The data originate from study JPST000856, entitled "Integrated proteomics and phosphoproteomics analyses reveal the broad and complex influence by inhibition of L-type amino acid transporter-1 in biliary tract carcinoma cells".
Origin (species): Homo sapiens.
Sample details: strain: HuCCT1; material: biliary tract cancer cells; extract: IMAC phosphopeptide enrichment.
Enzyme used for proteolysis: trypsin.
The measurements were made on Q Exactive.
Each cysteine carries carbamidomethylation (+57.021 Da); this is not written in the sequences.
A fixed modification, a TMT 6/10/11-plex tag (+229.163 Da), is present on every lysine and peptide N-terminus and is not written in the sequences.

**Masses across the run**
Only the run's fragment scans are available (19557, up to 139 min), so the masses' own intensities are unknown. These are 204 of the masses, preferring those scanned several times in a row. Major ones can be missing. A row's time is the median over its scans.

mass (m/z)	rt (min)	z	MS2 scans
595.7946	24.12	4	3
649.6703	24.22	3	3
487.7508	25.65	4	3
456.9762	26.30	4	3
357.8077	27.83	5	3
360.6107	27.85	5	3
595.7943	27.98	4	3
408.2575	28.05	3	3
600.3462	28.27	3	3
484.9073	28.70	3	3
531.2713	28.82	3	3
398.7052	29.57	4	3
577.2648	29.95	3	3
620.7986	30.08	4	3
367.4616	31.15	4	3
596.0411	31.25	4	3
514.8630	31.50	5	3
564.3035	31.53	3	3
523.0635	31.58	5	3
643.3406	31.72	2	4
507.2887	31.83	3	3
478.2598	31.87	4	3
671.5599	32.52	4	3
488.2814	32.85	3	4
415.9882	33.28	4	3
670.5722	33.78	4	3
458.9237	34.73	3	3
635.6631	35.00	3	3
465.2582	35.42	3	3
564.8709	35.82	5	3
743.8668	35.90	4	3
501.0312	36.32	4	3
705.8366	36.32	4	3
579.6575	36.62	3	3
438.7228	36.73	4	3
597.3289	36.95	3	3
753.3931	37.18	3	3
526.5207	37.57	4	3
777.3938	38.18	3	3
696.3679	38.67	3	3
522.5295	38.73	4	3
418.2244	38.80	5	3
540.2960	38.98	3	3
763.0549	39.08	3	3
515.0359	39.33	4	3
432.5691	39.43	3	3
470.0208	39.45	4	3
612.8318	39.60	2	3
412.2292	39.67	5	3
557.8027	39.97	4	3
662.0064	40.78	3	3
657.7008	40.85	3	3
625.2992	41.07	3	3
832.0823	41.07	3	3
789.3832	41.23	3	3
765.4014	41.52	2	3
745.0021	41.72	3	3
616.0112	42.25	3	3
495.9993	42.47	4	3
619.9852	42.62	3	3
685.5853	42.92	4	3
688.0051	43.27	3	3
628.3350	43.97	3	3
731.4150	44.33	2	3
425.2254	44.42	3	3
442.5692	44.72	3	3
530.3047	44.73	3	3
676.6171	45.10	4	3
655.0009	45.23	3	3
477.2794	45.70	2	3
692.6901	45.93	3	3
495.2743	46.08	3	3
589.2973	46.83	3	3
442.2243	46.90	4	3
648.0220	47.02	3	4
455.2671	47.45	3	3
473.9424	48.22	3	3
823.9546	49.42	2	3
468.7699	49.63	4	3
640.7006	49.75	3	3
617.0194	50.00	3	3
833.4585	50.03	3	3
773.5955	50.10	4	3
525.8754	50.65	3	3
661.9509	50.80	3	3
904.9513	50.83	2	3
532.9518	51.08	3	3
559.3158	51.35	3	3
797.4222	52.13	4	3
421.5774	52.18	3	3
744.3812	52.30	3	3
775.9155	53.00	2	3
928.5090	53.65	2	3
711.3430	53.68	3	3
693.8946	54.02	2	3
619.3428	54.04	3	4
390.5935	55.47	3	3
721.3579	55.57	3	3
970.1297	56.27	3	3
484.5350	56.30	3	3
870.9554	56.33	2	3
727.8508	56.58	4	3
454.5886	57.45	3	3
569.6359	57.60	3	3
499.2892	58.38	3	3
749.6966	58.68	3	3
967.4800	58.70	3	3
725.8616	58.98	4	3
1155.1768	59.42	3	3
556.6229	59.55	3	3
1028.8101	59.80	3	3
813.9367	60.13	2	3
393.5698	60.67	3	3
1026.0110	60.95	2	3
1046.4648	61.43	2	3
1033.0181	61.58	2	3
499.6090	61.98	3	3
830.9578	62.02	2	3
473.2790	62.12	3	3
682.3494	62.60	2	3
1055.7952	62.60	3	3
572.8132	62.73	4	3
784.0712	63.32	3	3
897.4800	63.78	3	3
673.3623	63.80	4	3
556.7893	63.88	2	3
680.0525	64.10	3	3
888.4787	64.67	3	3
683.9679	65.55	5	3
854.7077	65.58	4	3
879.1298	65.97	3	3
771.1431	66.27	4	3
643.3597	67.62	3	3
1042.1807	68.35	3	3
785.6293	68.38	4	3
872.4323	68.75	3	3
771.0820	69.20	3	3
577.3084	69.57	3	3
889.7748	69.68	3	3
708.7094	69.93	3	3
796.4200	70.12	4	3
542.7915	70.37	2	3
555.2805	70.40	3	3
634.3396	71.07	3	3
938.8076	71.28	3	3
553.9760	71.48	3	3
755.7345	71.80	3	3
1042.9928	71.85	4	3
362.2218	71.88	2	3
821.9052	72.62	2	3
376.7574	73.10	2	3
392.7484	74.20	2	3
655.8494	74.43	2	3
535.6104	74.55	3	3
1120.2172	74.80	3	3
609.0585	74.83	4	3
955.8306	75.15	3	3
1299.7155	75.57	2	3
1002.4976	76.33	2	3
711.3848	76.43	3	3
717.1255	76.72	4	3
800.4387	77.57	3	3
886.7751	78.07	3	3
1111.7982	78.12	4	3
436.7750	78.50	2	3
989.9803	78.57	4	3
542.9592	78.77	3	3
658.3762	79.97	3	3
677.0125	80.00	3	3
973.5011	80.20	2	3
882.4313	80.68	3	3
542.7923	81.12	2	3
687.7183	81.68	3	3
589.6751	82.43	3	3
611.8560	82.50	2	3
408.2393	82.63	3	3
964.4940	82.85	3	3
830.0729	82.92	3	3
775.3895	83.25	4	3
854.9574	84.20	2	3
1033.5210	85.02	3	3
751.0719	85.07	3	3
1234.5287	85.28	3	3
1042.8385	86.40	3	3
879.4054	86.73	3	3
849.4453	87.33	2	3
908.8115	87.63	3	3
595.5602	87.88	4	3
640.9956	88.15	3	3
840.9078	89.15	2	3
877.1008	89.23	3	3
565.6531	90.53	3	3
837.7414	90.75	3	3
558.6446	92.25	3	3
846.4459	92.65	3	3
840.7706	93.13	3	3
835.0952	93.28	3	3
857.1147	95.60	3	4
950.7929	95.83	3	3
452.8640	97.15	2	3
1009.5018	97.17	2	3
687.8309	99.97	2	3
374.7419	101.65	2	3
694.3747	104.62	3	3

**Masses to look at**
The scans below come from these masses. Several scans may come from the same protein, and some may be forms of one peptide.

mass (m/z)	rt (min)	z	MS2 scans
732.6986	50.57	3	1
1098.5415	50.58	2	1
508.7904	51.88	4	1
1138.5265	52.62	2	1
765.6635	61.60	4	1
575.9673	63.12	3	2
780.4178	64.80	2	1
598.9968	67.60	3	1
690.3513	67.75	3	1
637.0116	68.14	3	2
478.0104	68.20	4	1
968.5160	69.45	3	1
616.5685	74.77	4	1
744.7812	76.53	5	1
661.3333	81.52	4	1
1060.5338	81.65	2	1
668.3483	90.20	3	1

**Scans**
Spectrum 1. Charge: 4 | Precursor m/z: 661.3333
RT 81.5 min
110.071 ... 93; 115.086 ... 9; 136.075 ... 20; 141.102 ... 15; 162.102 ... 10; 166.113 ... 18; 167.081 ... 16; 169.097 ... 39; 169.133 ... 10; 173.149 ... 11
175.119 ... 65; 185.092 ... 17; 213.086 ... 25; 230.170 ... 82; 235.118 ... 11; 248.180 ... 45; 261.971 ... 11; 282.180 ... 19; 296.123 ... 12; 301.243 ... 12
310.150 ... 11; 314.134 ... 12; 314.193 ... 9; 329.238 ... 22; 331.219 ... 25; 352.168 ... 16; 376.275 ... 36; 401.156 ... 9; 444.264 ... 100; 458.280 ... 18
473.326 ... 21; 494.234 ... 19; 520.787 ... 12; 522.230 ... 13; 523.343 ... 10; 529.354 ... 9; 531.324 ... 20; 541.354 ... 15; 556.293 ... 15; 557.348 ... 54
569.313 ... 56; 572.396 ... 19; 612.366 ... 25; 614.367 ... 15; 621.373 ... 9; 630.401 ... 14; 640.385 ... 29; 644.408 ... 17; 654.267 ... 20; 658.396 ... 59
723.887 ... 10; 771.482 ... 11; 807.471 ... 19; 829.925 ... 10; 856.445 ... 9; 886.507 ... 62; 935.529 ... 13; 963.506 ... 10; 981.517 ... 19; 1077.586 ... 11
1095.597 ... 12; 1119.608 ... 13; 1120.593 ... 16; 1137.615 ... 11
Peptide call: VDLTLDPDTAHPALMLS[Phospho]PDRR (99%)
Protein: E3 ubiquitin-protein ligase TRIM41 (TRIM41, Q8WV44)
Matched peaks:
110.07 imm(H)
141.10 int PA-CO
166.11 y2²⁺
169.10 int PA
175.12 y1
185.09 int DP-CO
213.09 int DP
230.17 cleaved tag
235.12 int HP
282.18 int PAL
296.12 int PDT-H2O
301.24 a1
310.15 int TAH
314.13 int PDT
314.19 y2-NH3
329.24 b1
331.22 y2
444.26 b2
520.79 y9-H3PO4²⁺
522.23 int PDTAH
529.35 a3
557.35 b3
569.31 y10-H3PO4²⁺
630.40 a4
640.39 b4-H2O
658.40 b4
723.89 y13-H3PO4²⁺
771.48 b5
829.93 y15-H3PO4²⁺
856.45 y7-H3PO4
886.51 b6
1137.62 y10-H3PO4

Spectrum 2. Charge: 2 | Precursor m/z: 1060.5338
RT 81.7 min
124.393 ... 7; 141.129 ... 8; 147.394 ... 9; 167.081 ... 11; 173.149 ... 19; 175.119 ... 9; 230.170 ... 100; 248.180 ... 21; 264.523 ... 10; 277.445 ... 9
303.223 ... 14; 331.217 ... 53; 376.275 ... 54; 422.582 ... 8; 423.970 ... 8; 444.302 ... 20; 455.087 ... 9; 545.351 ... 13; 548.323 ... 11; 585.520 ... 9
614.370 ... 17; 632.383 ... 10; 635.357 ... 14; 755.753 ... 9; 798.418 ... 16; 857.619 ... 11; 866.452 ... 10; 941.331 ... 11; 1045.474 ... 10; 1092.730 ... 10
Peptide call: TLTS[Phospho]PGDLDIYSGDK (98%)
Protein: Coiled-coil domain-containing protein 138 (CCDC138, Q96M89)
Matched peaks:
230.17 cleaved tag
303.22 a1
331.22 b1
376.28 y1
444.30 b2
545.35 b3
548.32 y3
614.37 b4-H3PO4
635.36 y4
798.42 y5

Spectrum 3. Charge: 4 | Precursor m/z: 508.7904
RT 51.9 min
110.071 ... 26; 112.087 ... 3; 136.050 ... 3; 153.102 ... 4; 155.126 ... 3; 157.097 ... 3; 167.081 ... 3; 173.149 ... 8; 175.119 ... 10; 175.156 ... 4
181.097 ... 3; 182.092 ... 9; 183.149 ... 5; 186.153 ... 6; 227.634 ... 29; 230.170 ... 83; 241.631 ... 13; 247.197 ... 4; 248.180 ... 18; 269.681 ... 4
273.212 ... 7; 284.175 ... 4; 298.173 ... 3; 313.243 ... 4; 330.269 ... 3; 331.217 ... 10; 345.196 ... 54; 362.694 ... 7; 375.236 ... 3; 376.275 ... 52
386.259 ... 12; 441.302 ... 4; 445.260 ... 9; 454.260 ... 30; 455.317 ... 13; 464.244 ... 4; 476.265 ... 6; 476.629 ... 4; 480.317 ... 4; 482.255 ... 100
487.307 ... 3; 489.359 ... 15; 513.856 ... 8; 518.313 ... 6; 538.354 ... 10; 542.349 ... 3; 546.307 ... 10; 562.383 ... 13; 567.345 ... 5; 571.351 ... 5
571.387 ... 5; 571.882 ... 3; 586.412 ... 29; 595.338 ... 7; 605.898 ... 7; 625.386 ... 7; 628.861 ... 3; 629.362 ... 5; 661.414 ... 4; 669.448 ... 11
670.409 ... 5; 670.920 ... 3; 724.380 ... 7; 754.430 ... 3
Peptide call: DHIESPKT[Phospho]PIK (90%); or DHIES[Phospho]PKTPIK (10%)
These differ only in where the modification sits.
Protein: Calmodulin-regulated spectrin-associated protein 2 (CAMSAP2, Q08AD1)
Matched peaks (best match):
110.07 imm(H)
230.17 cleaved tag
241.63 b2²⁺
298.17 b3²⁺
345.20 b1
362.69 b4²⁺
376.28 y1
454.26 a2
455.32 int PK
464.24 b2-H2O
482.26 b2
489.36 y2
513.86 y5-H3PO4²⁺
542.35 int SPK
562.38 y6-H3PO4²⁺
567.35 a3
586.41 y3
595.34 b3
605.90 y7-H3PO4²⁺
669.45 y4-H3PO4
724.38 b4

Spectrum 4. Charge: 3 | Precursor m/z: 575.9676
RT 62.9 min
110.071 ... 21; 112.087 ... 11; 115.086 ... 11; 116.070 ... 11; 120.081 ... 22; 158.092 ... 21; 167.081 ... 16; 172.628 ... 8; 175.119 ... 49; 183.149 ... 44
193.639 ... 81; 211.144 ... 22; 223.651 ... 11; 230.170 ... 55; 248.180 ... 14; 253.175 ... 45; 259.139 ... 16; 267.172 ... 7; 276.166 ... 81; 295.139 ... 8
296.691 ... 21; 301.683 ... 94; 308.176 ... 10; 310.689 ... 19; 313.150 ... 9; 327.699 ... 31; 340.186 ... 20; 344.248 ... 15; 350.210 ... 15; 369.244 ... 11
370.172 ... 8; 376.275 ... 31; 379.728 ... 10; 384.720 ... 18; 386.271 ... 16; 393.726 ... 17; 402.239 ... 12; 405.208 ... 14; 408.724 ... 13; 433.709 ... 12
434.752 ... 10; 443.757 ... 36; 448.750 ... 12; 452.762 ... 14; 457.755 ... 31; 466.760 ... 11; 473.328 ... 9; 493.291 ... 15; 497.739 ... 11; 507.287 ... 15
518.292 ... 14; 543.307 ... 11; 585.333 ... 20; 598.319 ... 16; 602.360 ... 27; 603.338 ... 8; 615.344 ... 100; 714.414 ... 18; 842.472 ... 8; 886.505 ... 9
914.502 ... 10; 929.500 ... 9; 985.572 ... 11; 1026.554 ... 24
Peptide call: RFS[Phospho]PSQVPIQTR picked at isotope +1 (30%); or none of these (70%)
Protein: Calmodulin-regulated spectrin-associated protein 2 (CAMSAP2, Q08AD1), if the peptide is right
Matched peaks:
112.09 imm(R-NH3)
120.08 imm(F)
158.09 y1-NH3
175.12 y1
193.64 b1²⁺
230.17 cleaved tag
259.14 y2-NH3
267.17 b2²⁺
276.17 y2
295.14 int PSQ-H2O
301.68 b3-H3PO4²⁺
313.15 int PSQ
350.21 b4-H3PO4²⁺
386.27 b1
393.73 b5-H3PO4²⁺
433.71 b5-H2O²⁺
457.76 b6-H3PO4²⁺
497.74 b6-H2O²⁺
507.29 b7-H3PO4²⁺
602.36 b3-H3PO4
914.50 b6-H3PO4

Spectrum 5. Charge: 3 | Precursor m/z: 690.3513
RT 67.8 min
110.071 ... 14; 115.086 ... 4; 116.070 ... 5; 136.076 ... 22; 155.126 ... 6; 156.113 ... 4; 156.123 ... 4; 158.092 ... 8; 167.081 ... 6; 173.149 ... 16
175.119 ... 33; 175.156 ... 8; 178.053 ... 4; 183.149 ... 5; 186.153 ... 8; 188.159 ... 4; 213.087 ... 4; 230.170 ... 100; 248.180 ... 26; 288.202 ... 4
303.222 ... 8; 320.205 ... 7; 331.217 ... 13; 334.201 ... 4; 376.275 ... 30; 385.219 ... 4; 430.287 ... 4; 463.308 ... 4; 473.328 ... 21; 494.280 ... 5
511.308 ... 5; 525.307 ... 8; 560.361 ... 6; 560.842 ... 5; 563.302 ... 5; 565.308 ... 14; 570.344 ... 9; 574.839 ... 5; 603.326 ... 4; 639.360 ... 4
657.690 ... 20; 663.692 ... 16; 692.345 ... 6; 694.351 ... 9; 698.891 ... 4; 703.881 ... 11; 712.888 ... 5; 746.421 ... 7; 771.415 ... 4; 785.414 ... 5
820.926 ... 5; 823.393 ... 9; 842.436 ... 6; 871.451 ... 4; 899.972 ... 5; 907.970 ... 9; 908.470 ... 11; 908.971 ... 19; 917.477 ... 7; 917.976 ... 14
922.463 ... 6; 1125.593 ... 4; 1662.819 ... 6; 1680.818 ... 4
Peptide call: TYS[Phospho]EKVEEYNLR (99%)
Protein: MARVEL domain-containing protein 2 (MARVELD2, Q8N4S9)
Matched peaks:
136.08 imm(Y)
158.09 y1-NH3
175.12 y1
230.17 cleaved tag
288.20 y2
303.22 a1
331.22 b1
385.22 y3-NH3
494.28 b2
525.31 b5-H3PO4²⁺
563.30 b3-H3PO4
565.31 y4
574.84 b6-H3PO4²⁺
639.36 b7-H3PO4²⁺
657.69 precursor-H3PO4³⁺
692.35 b4-H3PO4
694.35 y5
703.88 b8-H3PO4²⁺
785.41 b9-H3PO4²⁺
820.93 y11-H3PO4²⁺
823.39 y6
842.44 b10-H3PO4²⁺
922.46 y7

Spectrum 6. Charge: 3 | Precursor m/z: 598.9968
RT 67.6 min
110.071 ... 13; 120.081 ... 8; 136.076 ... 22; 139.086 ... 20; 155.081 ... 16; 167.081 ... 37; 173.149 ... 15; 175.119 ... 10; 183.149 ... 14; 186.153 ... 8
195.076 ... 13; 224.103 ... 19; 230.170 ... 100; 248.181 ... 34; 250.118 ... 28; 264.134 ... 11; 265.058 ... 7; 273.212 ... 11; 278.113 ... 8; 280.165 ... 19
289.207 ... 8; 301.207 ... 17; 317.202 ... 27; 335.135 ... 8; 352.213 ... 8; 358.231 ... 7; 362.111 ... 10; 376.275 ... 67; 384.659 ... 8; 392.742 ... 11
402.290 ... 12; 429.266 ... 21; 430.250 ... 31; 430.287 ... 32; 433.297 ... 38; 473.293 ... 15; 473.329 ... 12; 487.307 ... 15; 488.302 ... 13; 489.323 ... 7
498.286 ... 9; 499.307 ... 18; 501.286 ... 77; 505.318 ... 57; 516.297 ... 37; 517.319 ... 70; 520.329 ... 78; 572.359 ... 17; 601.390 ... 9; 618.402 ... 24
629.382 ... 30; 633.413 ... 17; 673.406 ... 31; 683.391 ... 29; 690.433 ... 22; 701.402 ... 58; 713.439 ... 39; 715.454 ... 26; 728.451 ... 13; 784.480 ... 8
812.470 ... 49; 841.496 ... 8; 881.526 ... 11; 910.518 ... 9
Peptide call: AEAVLQS[Phospho]PGLSGK (99%)
Protein: Protein flightless-1 homolog (FLII, Q13045)
Matched peaks:
230.17 cleaved tag
273.21 a1
301.21 b1
376.28 y1
430.25 b2
433.30 y2
473.29 a3
501.29 b3
520.33 y3
633.41 y4
673.41 y5-NH3
690.43 y5
713.44 b5
841.50 b6
910.52 b7-H3PO4

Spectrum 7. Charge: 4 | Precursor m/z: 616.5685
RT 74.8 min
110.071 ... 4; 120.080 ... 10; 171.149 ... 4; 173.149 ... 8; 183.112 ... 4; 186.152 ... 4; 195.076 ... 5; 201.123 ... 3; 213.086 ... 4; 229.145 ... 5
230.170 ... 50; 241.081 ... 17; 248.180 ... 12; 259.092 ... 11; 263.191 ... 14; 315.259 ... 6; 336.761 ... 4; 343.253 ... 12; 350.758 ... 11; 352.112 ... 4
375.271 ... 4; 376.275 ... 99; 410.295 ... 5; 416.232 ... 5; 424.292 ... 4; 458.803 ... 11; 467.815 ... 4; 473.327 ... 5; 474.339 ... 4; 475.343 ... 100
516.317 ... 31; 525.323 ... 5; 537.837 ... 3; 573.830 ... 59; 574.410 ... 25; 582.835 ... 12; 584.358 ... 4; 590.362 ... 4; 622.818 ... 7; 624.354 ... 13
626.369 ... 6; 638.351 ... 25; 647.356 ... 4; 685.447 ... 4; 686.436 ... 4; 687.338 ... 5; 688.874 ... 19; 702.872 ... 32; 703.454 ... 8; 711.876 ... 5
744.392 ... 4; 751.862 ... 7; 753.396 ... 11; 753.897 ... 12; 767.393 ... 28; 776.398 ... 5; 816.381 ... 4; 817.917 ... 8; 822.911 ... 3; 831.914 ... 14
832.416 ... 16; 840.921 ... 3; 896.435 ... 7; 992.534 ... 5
Peptide call: LKFS[Phospho]DDEEEEEVVK (99%)
Protein: Protein PRRC2B (PRRC2B, Q5JSZ5)
Matched peaks:
120.08 imm(F)
230.17 cleaved tag
241.08 int EE-H2O
259.09 int EE
315.26 a1
343.25 b1
350.76 b2²⁺
376.28 y1
424.29 b3²⁺
458.80 b4-H3PO4²⁺
475.34 y2
516.32 b5-H3PO4²⁺
573.83 b6-H3PO4²⁺
574.41 y3
622.82 b6²⁺
638.35 b7-H3PO4²⁺
685.45 y4-H2O
687.34 b7²⁺
702.87 b8-H3PO4²⁺
703.45 y4
751.86 b8²⁺
767.39 b9-H3PO4²⁺
816.38 b9²⁺
831.91 b10-H3PO4²⁺
832.42 b10-H3PO4²⁺ M+1
896.44 b11-H3PO4²⁺

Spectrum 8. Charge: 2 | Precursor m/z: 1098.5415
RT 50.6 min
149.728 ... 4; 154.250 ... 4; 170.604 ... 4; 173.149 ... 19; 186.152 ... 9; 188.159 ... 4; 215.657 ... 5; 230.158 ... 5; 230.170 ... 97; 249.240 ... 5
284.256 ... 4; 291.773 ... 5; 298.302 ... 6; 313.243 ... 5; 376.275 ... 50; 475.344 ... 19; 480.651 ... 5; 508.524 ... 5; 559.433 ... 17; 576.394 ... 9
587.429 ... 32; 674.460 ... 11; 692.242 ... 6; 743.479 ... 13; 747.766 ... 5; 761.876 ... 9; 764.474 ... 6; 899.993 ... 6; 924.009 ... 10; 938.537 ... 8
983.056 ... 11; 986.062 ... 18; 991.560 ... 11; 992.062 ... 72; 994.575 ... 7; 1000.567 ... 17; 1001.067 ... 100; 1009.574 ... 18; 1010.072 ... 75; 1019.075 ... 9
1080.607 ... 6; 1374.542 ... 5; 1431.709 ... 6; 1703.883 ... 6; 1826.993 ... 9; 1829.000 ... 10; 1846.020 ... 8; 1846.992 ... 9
Peptide call: KSS[Phospho]SYS[Phospho]SSSTTVK (20%); or KSS[Phospho]S[Phospho]YSSSSTTVK (15%); or KSS[Phospho]SY[Phospho]SSSSTTVK (10%); or KSSS[Phospho]YS[Phospho]SSSTTVK (10%); or none of these (45%)
These differ only in where the modification sits.
Protein: Proteinase-activated receptor 2 (F2RL1, P55085), if the peptide is right
Matched peaks (best match):
230.17 cleaved tag
376.28 y1
475.34 y2
559.43 a1
576.39 y3
587.43 b1
674.46 b2
743.48 b3-H3PO4
764.47 y5
938.54 y7

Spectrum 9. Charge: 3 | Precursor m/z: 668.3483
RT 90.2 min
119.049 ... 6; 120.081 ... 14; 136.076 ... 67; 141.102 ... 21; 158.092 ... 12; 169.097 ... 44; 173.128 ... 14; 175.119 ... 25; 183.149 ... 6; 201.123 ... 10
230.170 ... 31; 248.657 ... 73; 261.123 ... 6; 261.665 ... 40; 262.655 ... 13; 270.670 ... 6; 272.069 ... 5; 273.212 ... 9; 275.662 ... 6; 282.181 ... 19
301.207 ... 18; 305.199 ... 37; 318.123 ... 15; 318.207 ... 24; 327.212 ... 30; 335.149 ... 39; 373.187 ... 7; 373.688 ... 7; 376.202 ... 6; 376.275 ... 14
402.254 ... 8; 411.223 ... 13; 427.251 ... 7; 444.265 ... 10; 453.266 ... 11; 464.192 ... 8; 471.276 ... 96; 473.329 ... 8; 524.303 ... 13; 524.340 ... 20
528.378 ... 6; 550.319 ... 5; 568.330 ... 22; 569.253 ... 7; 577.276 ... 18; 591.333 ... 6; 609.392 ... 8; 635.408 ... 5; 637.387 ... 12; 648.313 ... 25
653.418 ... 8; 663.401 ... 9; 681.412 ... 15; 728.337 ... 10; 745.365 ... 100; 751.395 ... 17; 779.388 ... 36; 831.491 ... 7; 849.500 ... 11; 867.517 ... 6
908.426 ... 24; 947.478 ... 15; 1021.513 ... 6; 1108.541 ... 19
Peptide call: GPPS[Phospho]PRPAGPTPRGHGR (30%); or VDEPLVDPEVS[Phospho]HK picked at isotope +1 (10%); or none of these (60%)
Another sequence also explains some of the peaks.
Matched peaks (best match):
158.09 y1-NH3
175.12 y1
230.17 cleaved tag
550.32 b4-H3PO4
1108.54 b9-H2O

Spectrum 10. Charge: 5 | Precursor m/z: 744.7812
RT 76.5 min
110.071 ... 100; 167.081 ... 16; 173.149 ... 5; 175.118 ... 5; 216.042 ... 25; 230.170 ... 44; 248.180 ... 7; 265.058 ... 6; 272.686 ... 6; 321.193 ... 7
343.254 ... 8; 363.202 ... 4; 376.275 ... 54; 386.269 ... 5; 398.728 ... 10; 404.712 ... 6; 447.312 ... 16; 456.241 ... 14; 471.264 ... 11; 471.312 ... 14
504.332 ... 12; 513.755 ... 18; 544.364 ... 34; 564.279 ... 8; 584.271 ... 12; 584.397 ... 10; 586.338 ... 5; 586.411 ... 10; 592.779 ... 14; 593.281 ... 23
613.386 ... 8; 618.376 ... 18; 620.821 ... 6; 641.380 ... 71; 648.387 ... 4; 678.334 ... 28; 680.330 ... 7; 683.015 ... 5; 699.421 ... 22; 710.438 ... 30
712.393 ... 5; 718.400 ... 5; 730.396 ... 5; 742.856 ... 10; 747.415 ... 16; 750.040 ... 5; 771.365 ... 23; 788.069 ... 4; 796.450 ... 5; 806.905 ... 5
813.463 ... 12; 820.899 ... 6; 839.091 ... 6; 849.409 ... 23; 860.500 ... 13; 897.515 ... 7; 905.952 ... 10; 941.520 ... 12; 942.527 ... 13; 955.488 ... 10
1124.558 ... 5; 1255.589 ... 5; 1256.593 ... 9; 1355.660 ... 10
Peptide call: RPTPNDDTLDEGVGLVHSNIATEHIPS[Phospho]PAK picked at isotope +1 (85%); or none of these (15%)
Protein: Hydroxymethylglutaryl-CoA synthase, cytoplasmic (HMGCS1, Q01581)
Matched peaks:
110.07 imm(H)
230.17 cleaved tag
272.69 y3²⁺
376.28 y1
386.27 b1
404.71 y5²⁺
447.31 y2
544.36 y3
613.39 y4-H3PO4
710.44 y5-H3PO4
905.95 y14²⁺
955.49 y15²⁺

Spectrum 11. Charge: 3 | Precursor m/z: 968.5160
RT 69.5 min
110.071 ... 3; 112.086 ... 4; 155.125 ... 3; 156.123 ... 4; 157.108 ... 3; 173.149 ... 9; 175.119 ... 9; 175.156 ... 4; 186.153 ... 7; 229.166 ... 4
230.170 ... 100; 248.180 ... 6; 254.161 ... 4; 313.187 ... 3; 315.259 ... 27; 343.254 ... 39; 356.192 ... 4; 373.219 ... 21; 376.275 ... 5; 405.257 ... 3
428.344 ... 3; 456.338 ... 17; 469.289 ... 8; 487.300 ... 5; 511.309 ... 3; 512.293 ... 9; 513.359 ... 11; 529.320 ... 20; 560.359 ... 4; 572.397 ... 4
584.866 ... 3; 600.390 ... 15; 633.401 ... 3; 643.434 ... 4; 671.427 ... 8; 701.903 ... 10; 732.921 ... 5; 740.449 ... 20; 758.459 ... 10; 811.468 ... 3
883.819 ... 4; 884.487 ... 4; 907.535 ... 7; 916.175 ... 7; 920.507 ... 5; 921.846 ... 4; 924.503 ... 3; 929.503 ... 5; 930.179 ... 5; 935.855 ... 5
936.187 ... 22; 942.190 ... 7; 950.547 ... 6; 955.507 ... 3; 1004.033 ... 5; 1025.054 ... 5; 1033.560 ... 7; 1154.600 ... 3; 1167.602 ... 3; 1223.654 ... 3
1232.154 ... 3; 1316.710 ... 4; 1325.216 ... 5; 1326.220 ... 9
Peptide call: ILGSAS[Phospho]PEEEQEKPILDRPTR (99%)
Protein: SUZ RNA-binding domain-containing (SZRD1, Q7Z422)
Matched peaks:
112.09 imm(R-NH3)
157.11 y1-H2O
175.12 y1
230.17 cleaved tag
254.16 int RP
315.26 a1
343.25 b1
356.19 y3-NH3
373.22 y3
428.34 a2
456.34 b2
511.31 y4-H2O
512.29 y4-NH3
513.36 b3
529.32 y4
572.40 a4
600.39 b4
643.43 a5
671.43 b5
740.45 b6-H3PO4
920.51 y13²⁺
935.86 precursor-H3PO4³⁺
950.55 y8-NH3
1033.56 y15²⁺
1232.15 y20-H3PO4²⁺

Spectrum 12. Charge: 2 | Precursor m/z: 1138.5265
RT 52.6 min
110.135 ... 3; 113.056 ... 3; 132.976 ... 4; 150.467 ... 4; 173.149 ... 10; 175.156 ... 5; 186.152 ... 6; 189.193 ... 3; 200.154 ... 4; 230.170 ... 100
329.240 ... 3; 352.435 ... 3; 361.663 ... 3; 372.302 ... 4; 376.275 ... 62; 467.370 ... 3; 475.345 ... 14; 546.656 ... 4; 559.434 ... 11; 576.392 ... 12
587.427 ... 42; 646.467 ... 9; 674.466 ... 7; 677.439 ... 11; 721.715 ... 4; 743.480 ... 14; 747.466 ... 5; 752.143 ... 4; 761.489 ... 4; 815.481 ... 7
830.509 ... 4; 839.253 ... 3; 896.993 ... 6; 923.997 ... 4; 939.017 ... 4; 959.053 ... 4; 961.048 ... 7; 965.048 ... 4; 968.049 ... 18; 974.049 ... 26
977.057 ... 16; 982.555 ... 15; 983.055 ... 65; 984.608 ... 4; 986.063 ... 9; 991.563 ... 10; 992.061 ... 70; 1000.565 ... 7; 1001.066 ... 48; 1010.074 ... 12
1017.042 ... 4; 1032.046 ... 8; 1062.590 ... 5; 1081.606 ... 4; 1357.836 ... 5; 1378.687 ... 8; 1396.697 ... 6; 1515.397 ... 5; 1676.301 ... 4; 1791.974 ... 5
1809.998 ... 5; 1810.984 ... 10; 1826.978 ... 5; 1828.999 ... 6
Peptide call: KSSS[Phospho]Y[Phospho]SSSS[Phospho]TTVK (10%); or KSSS[Phospho]YS[Phospho]SSS[Phospho]TTVK (5%); or KSSS[Phospho]Y[Phospho]S[Phospho]SSSTTVK (5%); or KSSS[Phospho]Y[Phospho]SSS[Phospho]STTVK (5%); or none of these (75%)
These differ only in where the modification sits.
Protein: Proteinase-activated receptor 2 (F2RL1, P55085), if the peptide is right
Matched peaks (best match):
230.17 cleaved tag
376.28 y1
475.35 y2
559.43 a1
576.39 y3
587.43 b1
646.47 a2
674.47 b2
677.44 y4
743.48 b3-H2O
761.49 b3
830.51 b4-H3PO4

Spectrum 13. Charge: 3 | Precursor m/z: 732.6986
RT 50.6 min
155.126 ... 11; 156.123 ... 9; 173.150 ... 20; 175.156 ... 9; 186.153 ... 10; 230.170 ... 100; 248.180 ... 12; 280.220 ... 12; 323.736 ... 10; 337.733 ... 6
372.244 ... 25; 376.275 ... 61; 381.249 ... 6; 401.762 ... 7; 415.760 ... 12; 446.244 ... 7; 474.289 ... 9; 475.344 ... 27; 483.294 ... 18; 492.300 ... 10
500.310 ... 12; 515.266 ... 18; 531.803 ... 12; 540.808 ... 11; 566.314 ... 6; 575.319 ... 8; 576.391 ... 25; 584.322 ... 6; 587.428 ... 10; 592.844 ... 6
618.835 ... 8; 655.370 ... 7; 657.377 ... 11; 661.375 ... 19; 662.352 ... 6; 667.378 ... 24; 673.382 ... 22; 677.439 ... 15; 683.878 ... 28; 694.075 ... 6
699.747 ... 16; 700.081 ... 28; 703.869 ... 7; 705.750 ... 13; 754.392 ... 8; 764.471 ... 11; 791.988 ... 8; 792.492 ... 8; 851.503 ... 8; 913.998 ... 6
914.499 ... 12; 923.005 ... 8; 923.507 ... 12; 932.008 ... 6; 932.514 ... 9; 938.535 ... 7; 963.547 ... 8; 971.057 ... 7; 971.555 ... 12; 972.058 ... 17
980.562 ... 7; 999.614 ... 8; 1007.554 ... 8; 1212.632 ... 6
Peptide call: KSS[Phospho]SYSS[Phospho]SSTTVK (20%); or KSS[Phospho]SYS[Phospho]SSSTTVK (20%); or KSSS[Phospho]YSS[Phospho]SSTTVK (10%); or KSSS[Phospho]YS[Phospho]SSSTTVK (10%); or none of these (40%)
These differ only in where the modification sits.
Protein: Proteinase-activated receptor 2 (F2RL1, P55085), if the peptide is right
Matched peaks (best match):
230.17 cleaved tag
337.73 b2²⁺
372.24 b3-H3PO4²⁺
376.28 y1
415.76 b4-H3PO4²⁺
475.34 y2
540.81 b6-H3PO4²⁺
576.39 y3
587.43 b1
677.44 y4
764.47 y5
851.50 y6
1007.55 y8-H3PO4

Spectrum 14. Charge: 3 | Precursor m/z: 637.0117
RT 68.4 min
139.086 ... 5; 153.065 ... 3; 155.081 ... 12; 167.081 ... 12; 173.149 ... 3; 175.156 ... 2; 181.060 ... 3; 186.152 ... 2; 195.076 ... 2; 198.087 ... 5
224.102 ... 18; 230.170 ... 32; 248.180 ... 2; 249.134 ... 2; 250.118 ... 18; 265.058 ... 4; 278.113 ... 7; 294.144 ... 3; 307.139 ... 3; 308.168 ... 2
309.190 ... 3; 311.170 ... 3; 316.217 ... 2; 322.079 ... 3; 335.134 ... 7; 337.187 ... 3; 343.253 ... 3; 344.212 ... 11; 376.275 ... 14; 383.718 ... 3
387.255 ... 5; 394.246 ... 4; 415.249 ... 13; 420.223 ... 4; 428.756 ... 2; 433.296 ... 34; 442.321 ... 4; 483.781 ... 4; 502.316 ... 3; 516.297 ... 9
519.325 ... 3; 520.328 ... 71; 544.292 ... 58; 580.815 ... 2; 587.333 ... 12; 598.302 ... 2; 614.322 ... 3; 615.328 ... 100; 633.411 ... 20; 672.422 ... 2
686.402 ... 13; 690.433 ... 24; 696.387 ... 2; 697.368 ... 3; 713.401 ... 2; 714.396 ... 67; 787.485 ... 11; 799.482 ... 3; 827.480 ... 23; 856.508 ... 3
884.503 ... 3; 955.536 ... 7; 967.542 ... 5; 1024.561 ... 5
Against scan 6, the neutral mass is about 114.04 Da heavier. The peaks in common include scan 6's y1, y2, y3, y4 and y5. Shifted by that mass: that scan's b1 to 415.25 (b2 here), b2 to 544.29 (b3 here), b3 to 615.33 (b4 here), b5 to 827.48 (b6 here), b6 to 955.54 (b7 here).
Peptide call: NAEAVLQS[Phospho]PGLSGK (99%)
Protein: Protein flightless-1 homolog (FLII, Q13045)
Matched peaks:
155.08 int PG
230.17 cleaved tag
265.06 int S[Phospho]P
316.22 a1
322.08 int S[Phospho]PG
344.21 b1
376.28 y1
387.26 a2
394.25 y6²⁺
415.25 b2
428.76 y7-H3PO4²⁺
433.30 y2
502.32 y3-H2O
516.30 a3
520.33 y3
544.29 b3
587.33 a4
598.30 b4-NH3
615.33 b4
633.41 y4
672.42 y5-H2O
686.40 a5
690.43 y5
696.39 b5-H2O
697.37 b5-NH3
714.40 b5
787.49 y6
799.48 a6
827.48 b6
856.51 y7-H3PO4
955.54 b7
1024.56 b8-H3PO4

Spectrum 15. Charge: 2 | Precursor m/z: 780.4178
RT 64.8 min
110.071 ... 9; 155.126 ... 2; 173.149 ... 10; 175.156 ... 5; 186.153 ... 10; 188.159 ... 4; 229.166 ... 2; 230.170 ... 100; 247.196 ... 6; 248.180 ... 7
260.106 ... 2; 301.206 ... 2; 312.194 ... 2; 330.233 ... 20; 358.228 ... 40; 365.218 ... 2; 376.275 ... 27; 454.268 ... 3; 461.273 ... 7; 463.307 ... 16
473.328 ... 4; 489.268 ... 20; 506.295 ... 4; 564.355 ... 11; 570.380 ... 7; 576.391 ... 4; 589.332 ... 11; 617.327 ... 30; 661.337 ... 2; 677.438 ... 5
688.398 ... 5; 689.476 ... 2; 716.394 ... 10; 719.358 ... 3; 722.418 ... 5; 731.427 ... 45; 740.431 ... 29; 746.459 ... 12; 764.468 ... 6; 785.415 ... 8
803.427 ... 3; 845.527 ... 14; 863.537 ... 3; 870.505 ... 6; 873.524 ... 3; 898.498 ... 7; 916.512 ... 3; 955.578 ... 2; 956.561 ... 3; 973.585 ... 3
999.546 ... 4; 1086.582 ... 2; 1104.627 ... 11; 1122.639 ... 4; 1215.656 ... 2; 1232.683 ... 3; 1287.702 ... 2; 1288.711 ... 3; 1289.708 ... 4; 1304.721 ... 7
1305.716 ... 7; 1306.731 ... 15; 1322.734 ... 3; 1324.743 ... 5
Peptide call: QMQVS[Phospho]LTSK (98%)
Protein: Proteinase-activated receptor 2 (F2RL1, P55085)
Matched peaks:
230.17 cleaved tag
260.11 int MQ
330.23 a1
358.23 b1
376.28 y1
461.27 a2
463.31 y2
489.27 b2
564.36 y3
589.33 a3
617.33 b3
677.44 y4
688.40 a4
716.39 b4
731.43 precursor-H3PO4²⁺
746.46 y5-H3PO4
785.42 b5-H3PO4
845.53 y6-H3PO4
898.50 b6-H3PO4
973.59 y7-H3PO4
999.55 b7-H3PO4
1086.58 b8-H3PO4
1104.63 y8-H3PO4

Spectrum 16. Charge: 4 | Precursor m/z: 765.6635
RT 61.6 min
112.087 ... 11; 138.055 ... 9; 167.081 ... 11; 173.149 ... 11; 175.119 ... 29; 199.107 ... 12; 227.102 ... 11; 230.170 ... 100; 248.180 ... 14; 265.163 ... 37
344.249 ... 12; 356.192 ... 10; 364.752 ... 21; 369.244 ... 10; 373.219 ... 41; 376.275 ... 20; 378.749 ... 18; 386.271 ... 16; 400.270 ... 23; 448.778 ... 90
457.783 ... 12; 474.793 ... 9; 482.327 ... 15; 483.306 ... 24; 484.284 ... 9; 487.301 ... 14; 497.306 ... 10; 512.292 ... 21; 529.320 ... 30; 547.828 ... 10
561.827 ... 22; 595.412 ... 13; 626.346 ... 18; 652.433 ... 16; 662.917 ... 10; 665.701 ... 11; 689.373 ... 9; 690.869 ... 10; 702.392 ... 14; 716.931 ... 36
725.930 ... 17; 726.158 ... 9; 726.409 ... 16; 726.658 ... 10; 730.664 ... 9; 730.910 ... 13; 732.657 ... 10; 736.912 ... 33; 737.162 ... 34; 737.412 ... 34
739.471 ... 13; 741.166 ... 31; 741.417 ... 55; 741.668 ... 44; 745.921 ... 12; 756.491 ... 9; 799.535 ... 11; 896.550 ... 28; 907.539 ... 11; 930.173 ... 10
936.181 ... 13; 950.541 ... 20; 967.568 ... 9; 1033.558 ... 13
Against scan 11, this peptide measures about 156.10 Da heavier. Shared peaks include that scan's y1, y3, y4 and y15²⁺. Moved by the same mass: scan 11's b4 to 756.49 (b5 here).
Peptide call: RILGSAS[Phospho]PEEEQEKPILDRPTR (99%)
Protein: SUZ RNA-binding domain-containing (SZRD1, Q7Z422)
Matched peaks:
112.09 imm(R-NH3)
175.12 y1
199.11 int PT
227.10 int PE
230.17 cleaved tag
265.16 y4²⁺
356.19 y3-NH3
373.22 y3
378.75 b5²⁺
386.27 b1
448.78 b7-H3PO4²⁺
482.33 b2-NH3
484.28 y8²⁺
497.31 b8-H3PO4²⁺
512.29 y4-NH3
529.32 y4
561.83 b9-H3PO4²⁺
595.41 b3-NH3
652.43 b4-NH3
662.92 y9²⁺
689.37 y15³⁺
690.87 b11-H3PO4²⁺
739.47 b5-NH3
741.17 precursor-H3PO4⁴⁺
741.42 precursor-H3PO4⁴⁺ M+1
741.67 precursor-H3PO4⁴⁺ M+2
756.49 b5
896.55 b7-H3PO4
950.54 y8-NH3
967.57 y8
1033.56 y15²⁺

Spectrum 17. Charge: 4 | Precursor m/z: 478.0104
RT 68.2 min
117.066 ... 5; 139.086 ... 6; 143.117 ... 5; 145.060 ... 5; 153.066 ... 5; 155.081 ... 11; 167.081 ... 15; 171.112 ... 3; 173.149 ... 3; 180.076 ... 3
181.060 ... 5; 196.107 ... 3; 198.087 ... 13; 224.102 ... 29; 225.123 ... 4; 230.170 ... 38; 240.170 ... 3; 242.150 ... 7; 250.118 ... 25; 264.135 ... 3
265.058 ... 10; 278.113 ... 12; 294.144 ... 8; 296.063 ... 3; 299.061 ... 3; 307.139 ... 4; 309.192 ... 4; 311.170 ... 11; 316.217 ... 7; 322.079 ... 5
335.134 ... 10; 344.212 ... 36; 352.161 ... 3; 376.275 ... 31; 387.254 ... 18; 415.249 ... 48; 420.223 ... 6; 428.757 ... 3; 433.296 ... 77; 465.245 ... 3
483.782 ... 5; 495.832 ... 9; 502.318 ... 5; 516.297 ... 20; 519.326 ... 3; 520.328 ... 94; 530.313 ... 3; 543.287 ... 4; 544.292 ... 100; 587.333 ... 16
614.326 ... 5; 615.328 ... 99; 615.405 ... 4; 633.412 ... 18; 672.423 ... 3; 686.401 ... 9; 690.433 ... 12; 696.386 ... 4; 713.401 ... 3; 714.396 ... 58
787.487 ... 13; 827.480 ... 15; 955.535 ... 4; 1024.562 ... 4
The same neutral mass as scan 14, at another charge and at about the same time. Recurring here: that scan's b6, b7, y1, y2, y3, y4, y5 and y6.
Peptide call: NAEAVLQS[Phospho]PGLSGK (99%)
Protein: Protein flightless-1 homolog (FLII, Q13045)
Matched peaks:
117.07 int SG-CO
143.12 int AV-CO
145.06 int SG
155.08 int PG
171.11 int AV
230.17 cleaved tag
242.15 int LQ
265.06 int S[Phospho]P
296.06 int QS[Phospho]
316.22 a1
322.08 int S[Phospho]PG
344.21 b1
376.28 y1
387.25 a2
415.25 b2
428.76 y7-H3PO4²⁺
433.30 y2
502.32 y3-H2O
516.30 a3
520.33 y3
544.29 b3
587.33 a4
615.33 b4
615.41 y4-H2O
633.41 y4
672.42 y5-H2O
686.40 a5
690.43 y5
696.39 b5-H2O
714.40 b5
787.49 y6
827.48 b6
955.54 b7
1024.56 b8-H3PO4

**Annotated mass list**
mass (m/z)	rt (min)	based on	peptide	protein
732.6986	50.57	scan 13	KSS[Phospho]SYSS[Phospho]SSTTVK (only a guess)	F2RL1, if the peptide is right
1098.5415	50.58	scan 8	KSS[Phospho]SYS[Phospho]SSSTTVK (only a guess)	F2RL1, if the peptide is right
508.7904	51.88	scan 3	DHIESPKT[Phospho]PIK (site uncertain)	CAMSAP2
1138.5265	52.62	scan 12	KSSS[Phospho]Y[Phospho]SSSS[Phospho]TTVK (only a guess)	F2RL1, if the peptide is right
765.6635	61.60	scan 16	RILGSAS[Phospho]PEEEQEKPILDRPTR	SZRD1
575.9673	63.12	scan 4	RFS[Phospho]PSQVPIQTR picked at isotope +1 (only a guess)	CAMSAP2, if the peptide is right
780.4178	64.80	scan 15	QMQVS[Phospho]LTSK	F2RL1
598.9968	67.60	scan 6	AEAVLQS[Phospho]PGLSGK	FLII
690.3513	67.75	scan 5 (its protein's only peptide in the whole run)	TYS[Phospho]EKVEEYNLR	MARVELD2 (rests on one peptide)
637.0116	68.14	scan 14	NAEAVLQS[Phospho]PGLSGK	FLII
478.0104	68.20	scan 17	NAEAVLQS[Phospho]PGLSGK	FLII
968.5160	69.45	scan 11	ILGSAS[Phospho]PEEEQEKPILDRPTR	SZRD1
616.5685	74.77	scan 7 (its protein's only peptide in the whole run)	LKFS[Phospho]DDEEEEEVVK	PRRC2B (rests on one peptide)
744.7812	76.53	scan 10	RPTPNDDTLDEGVGLVHSNIATEHIPS[Phospho]PAK picked at isotope +1	HMGCS1
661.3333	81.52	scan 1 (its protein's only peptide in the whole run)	VDLTLDPDTAHPALMLS[Phospho]PDRR	TRIM41 (rests on one peptide)
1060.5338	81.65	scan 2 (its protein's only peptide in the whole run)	TLTS[Phospho]PGDLDIYSGDK	CCDC138 (rests on one peptide)
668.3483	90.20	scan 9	GPPS[Phospho]PRPAGPTPRGHGR (only a guess)	-

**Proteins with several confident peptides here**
- Scans 6, 14 and 17: 2 peptides of Protein flightless-1 homolog (FLII, Q13045). These scans cover residues 849-862 of its 1269 residues.
- Scans 11 and 16: 2 peptides of SUZ RNA-binding domain-containing (SZRD1, Q7Z422). These scans cover residues 101-122 of its 152 residues.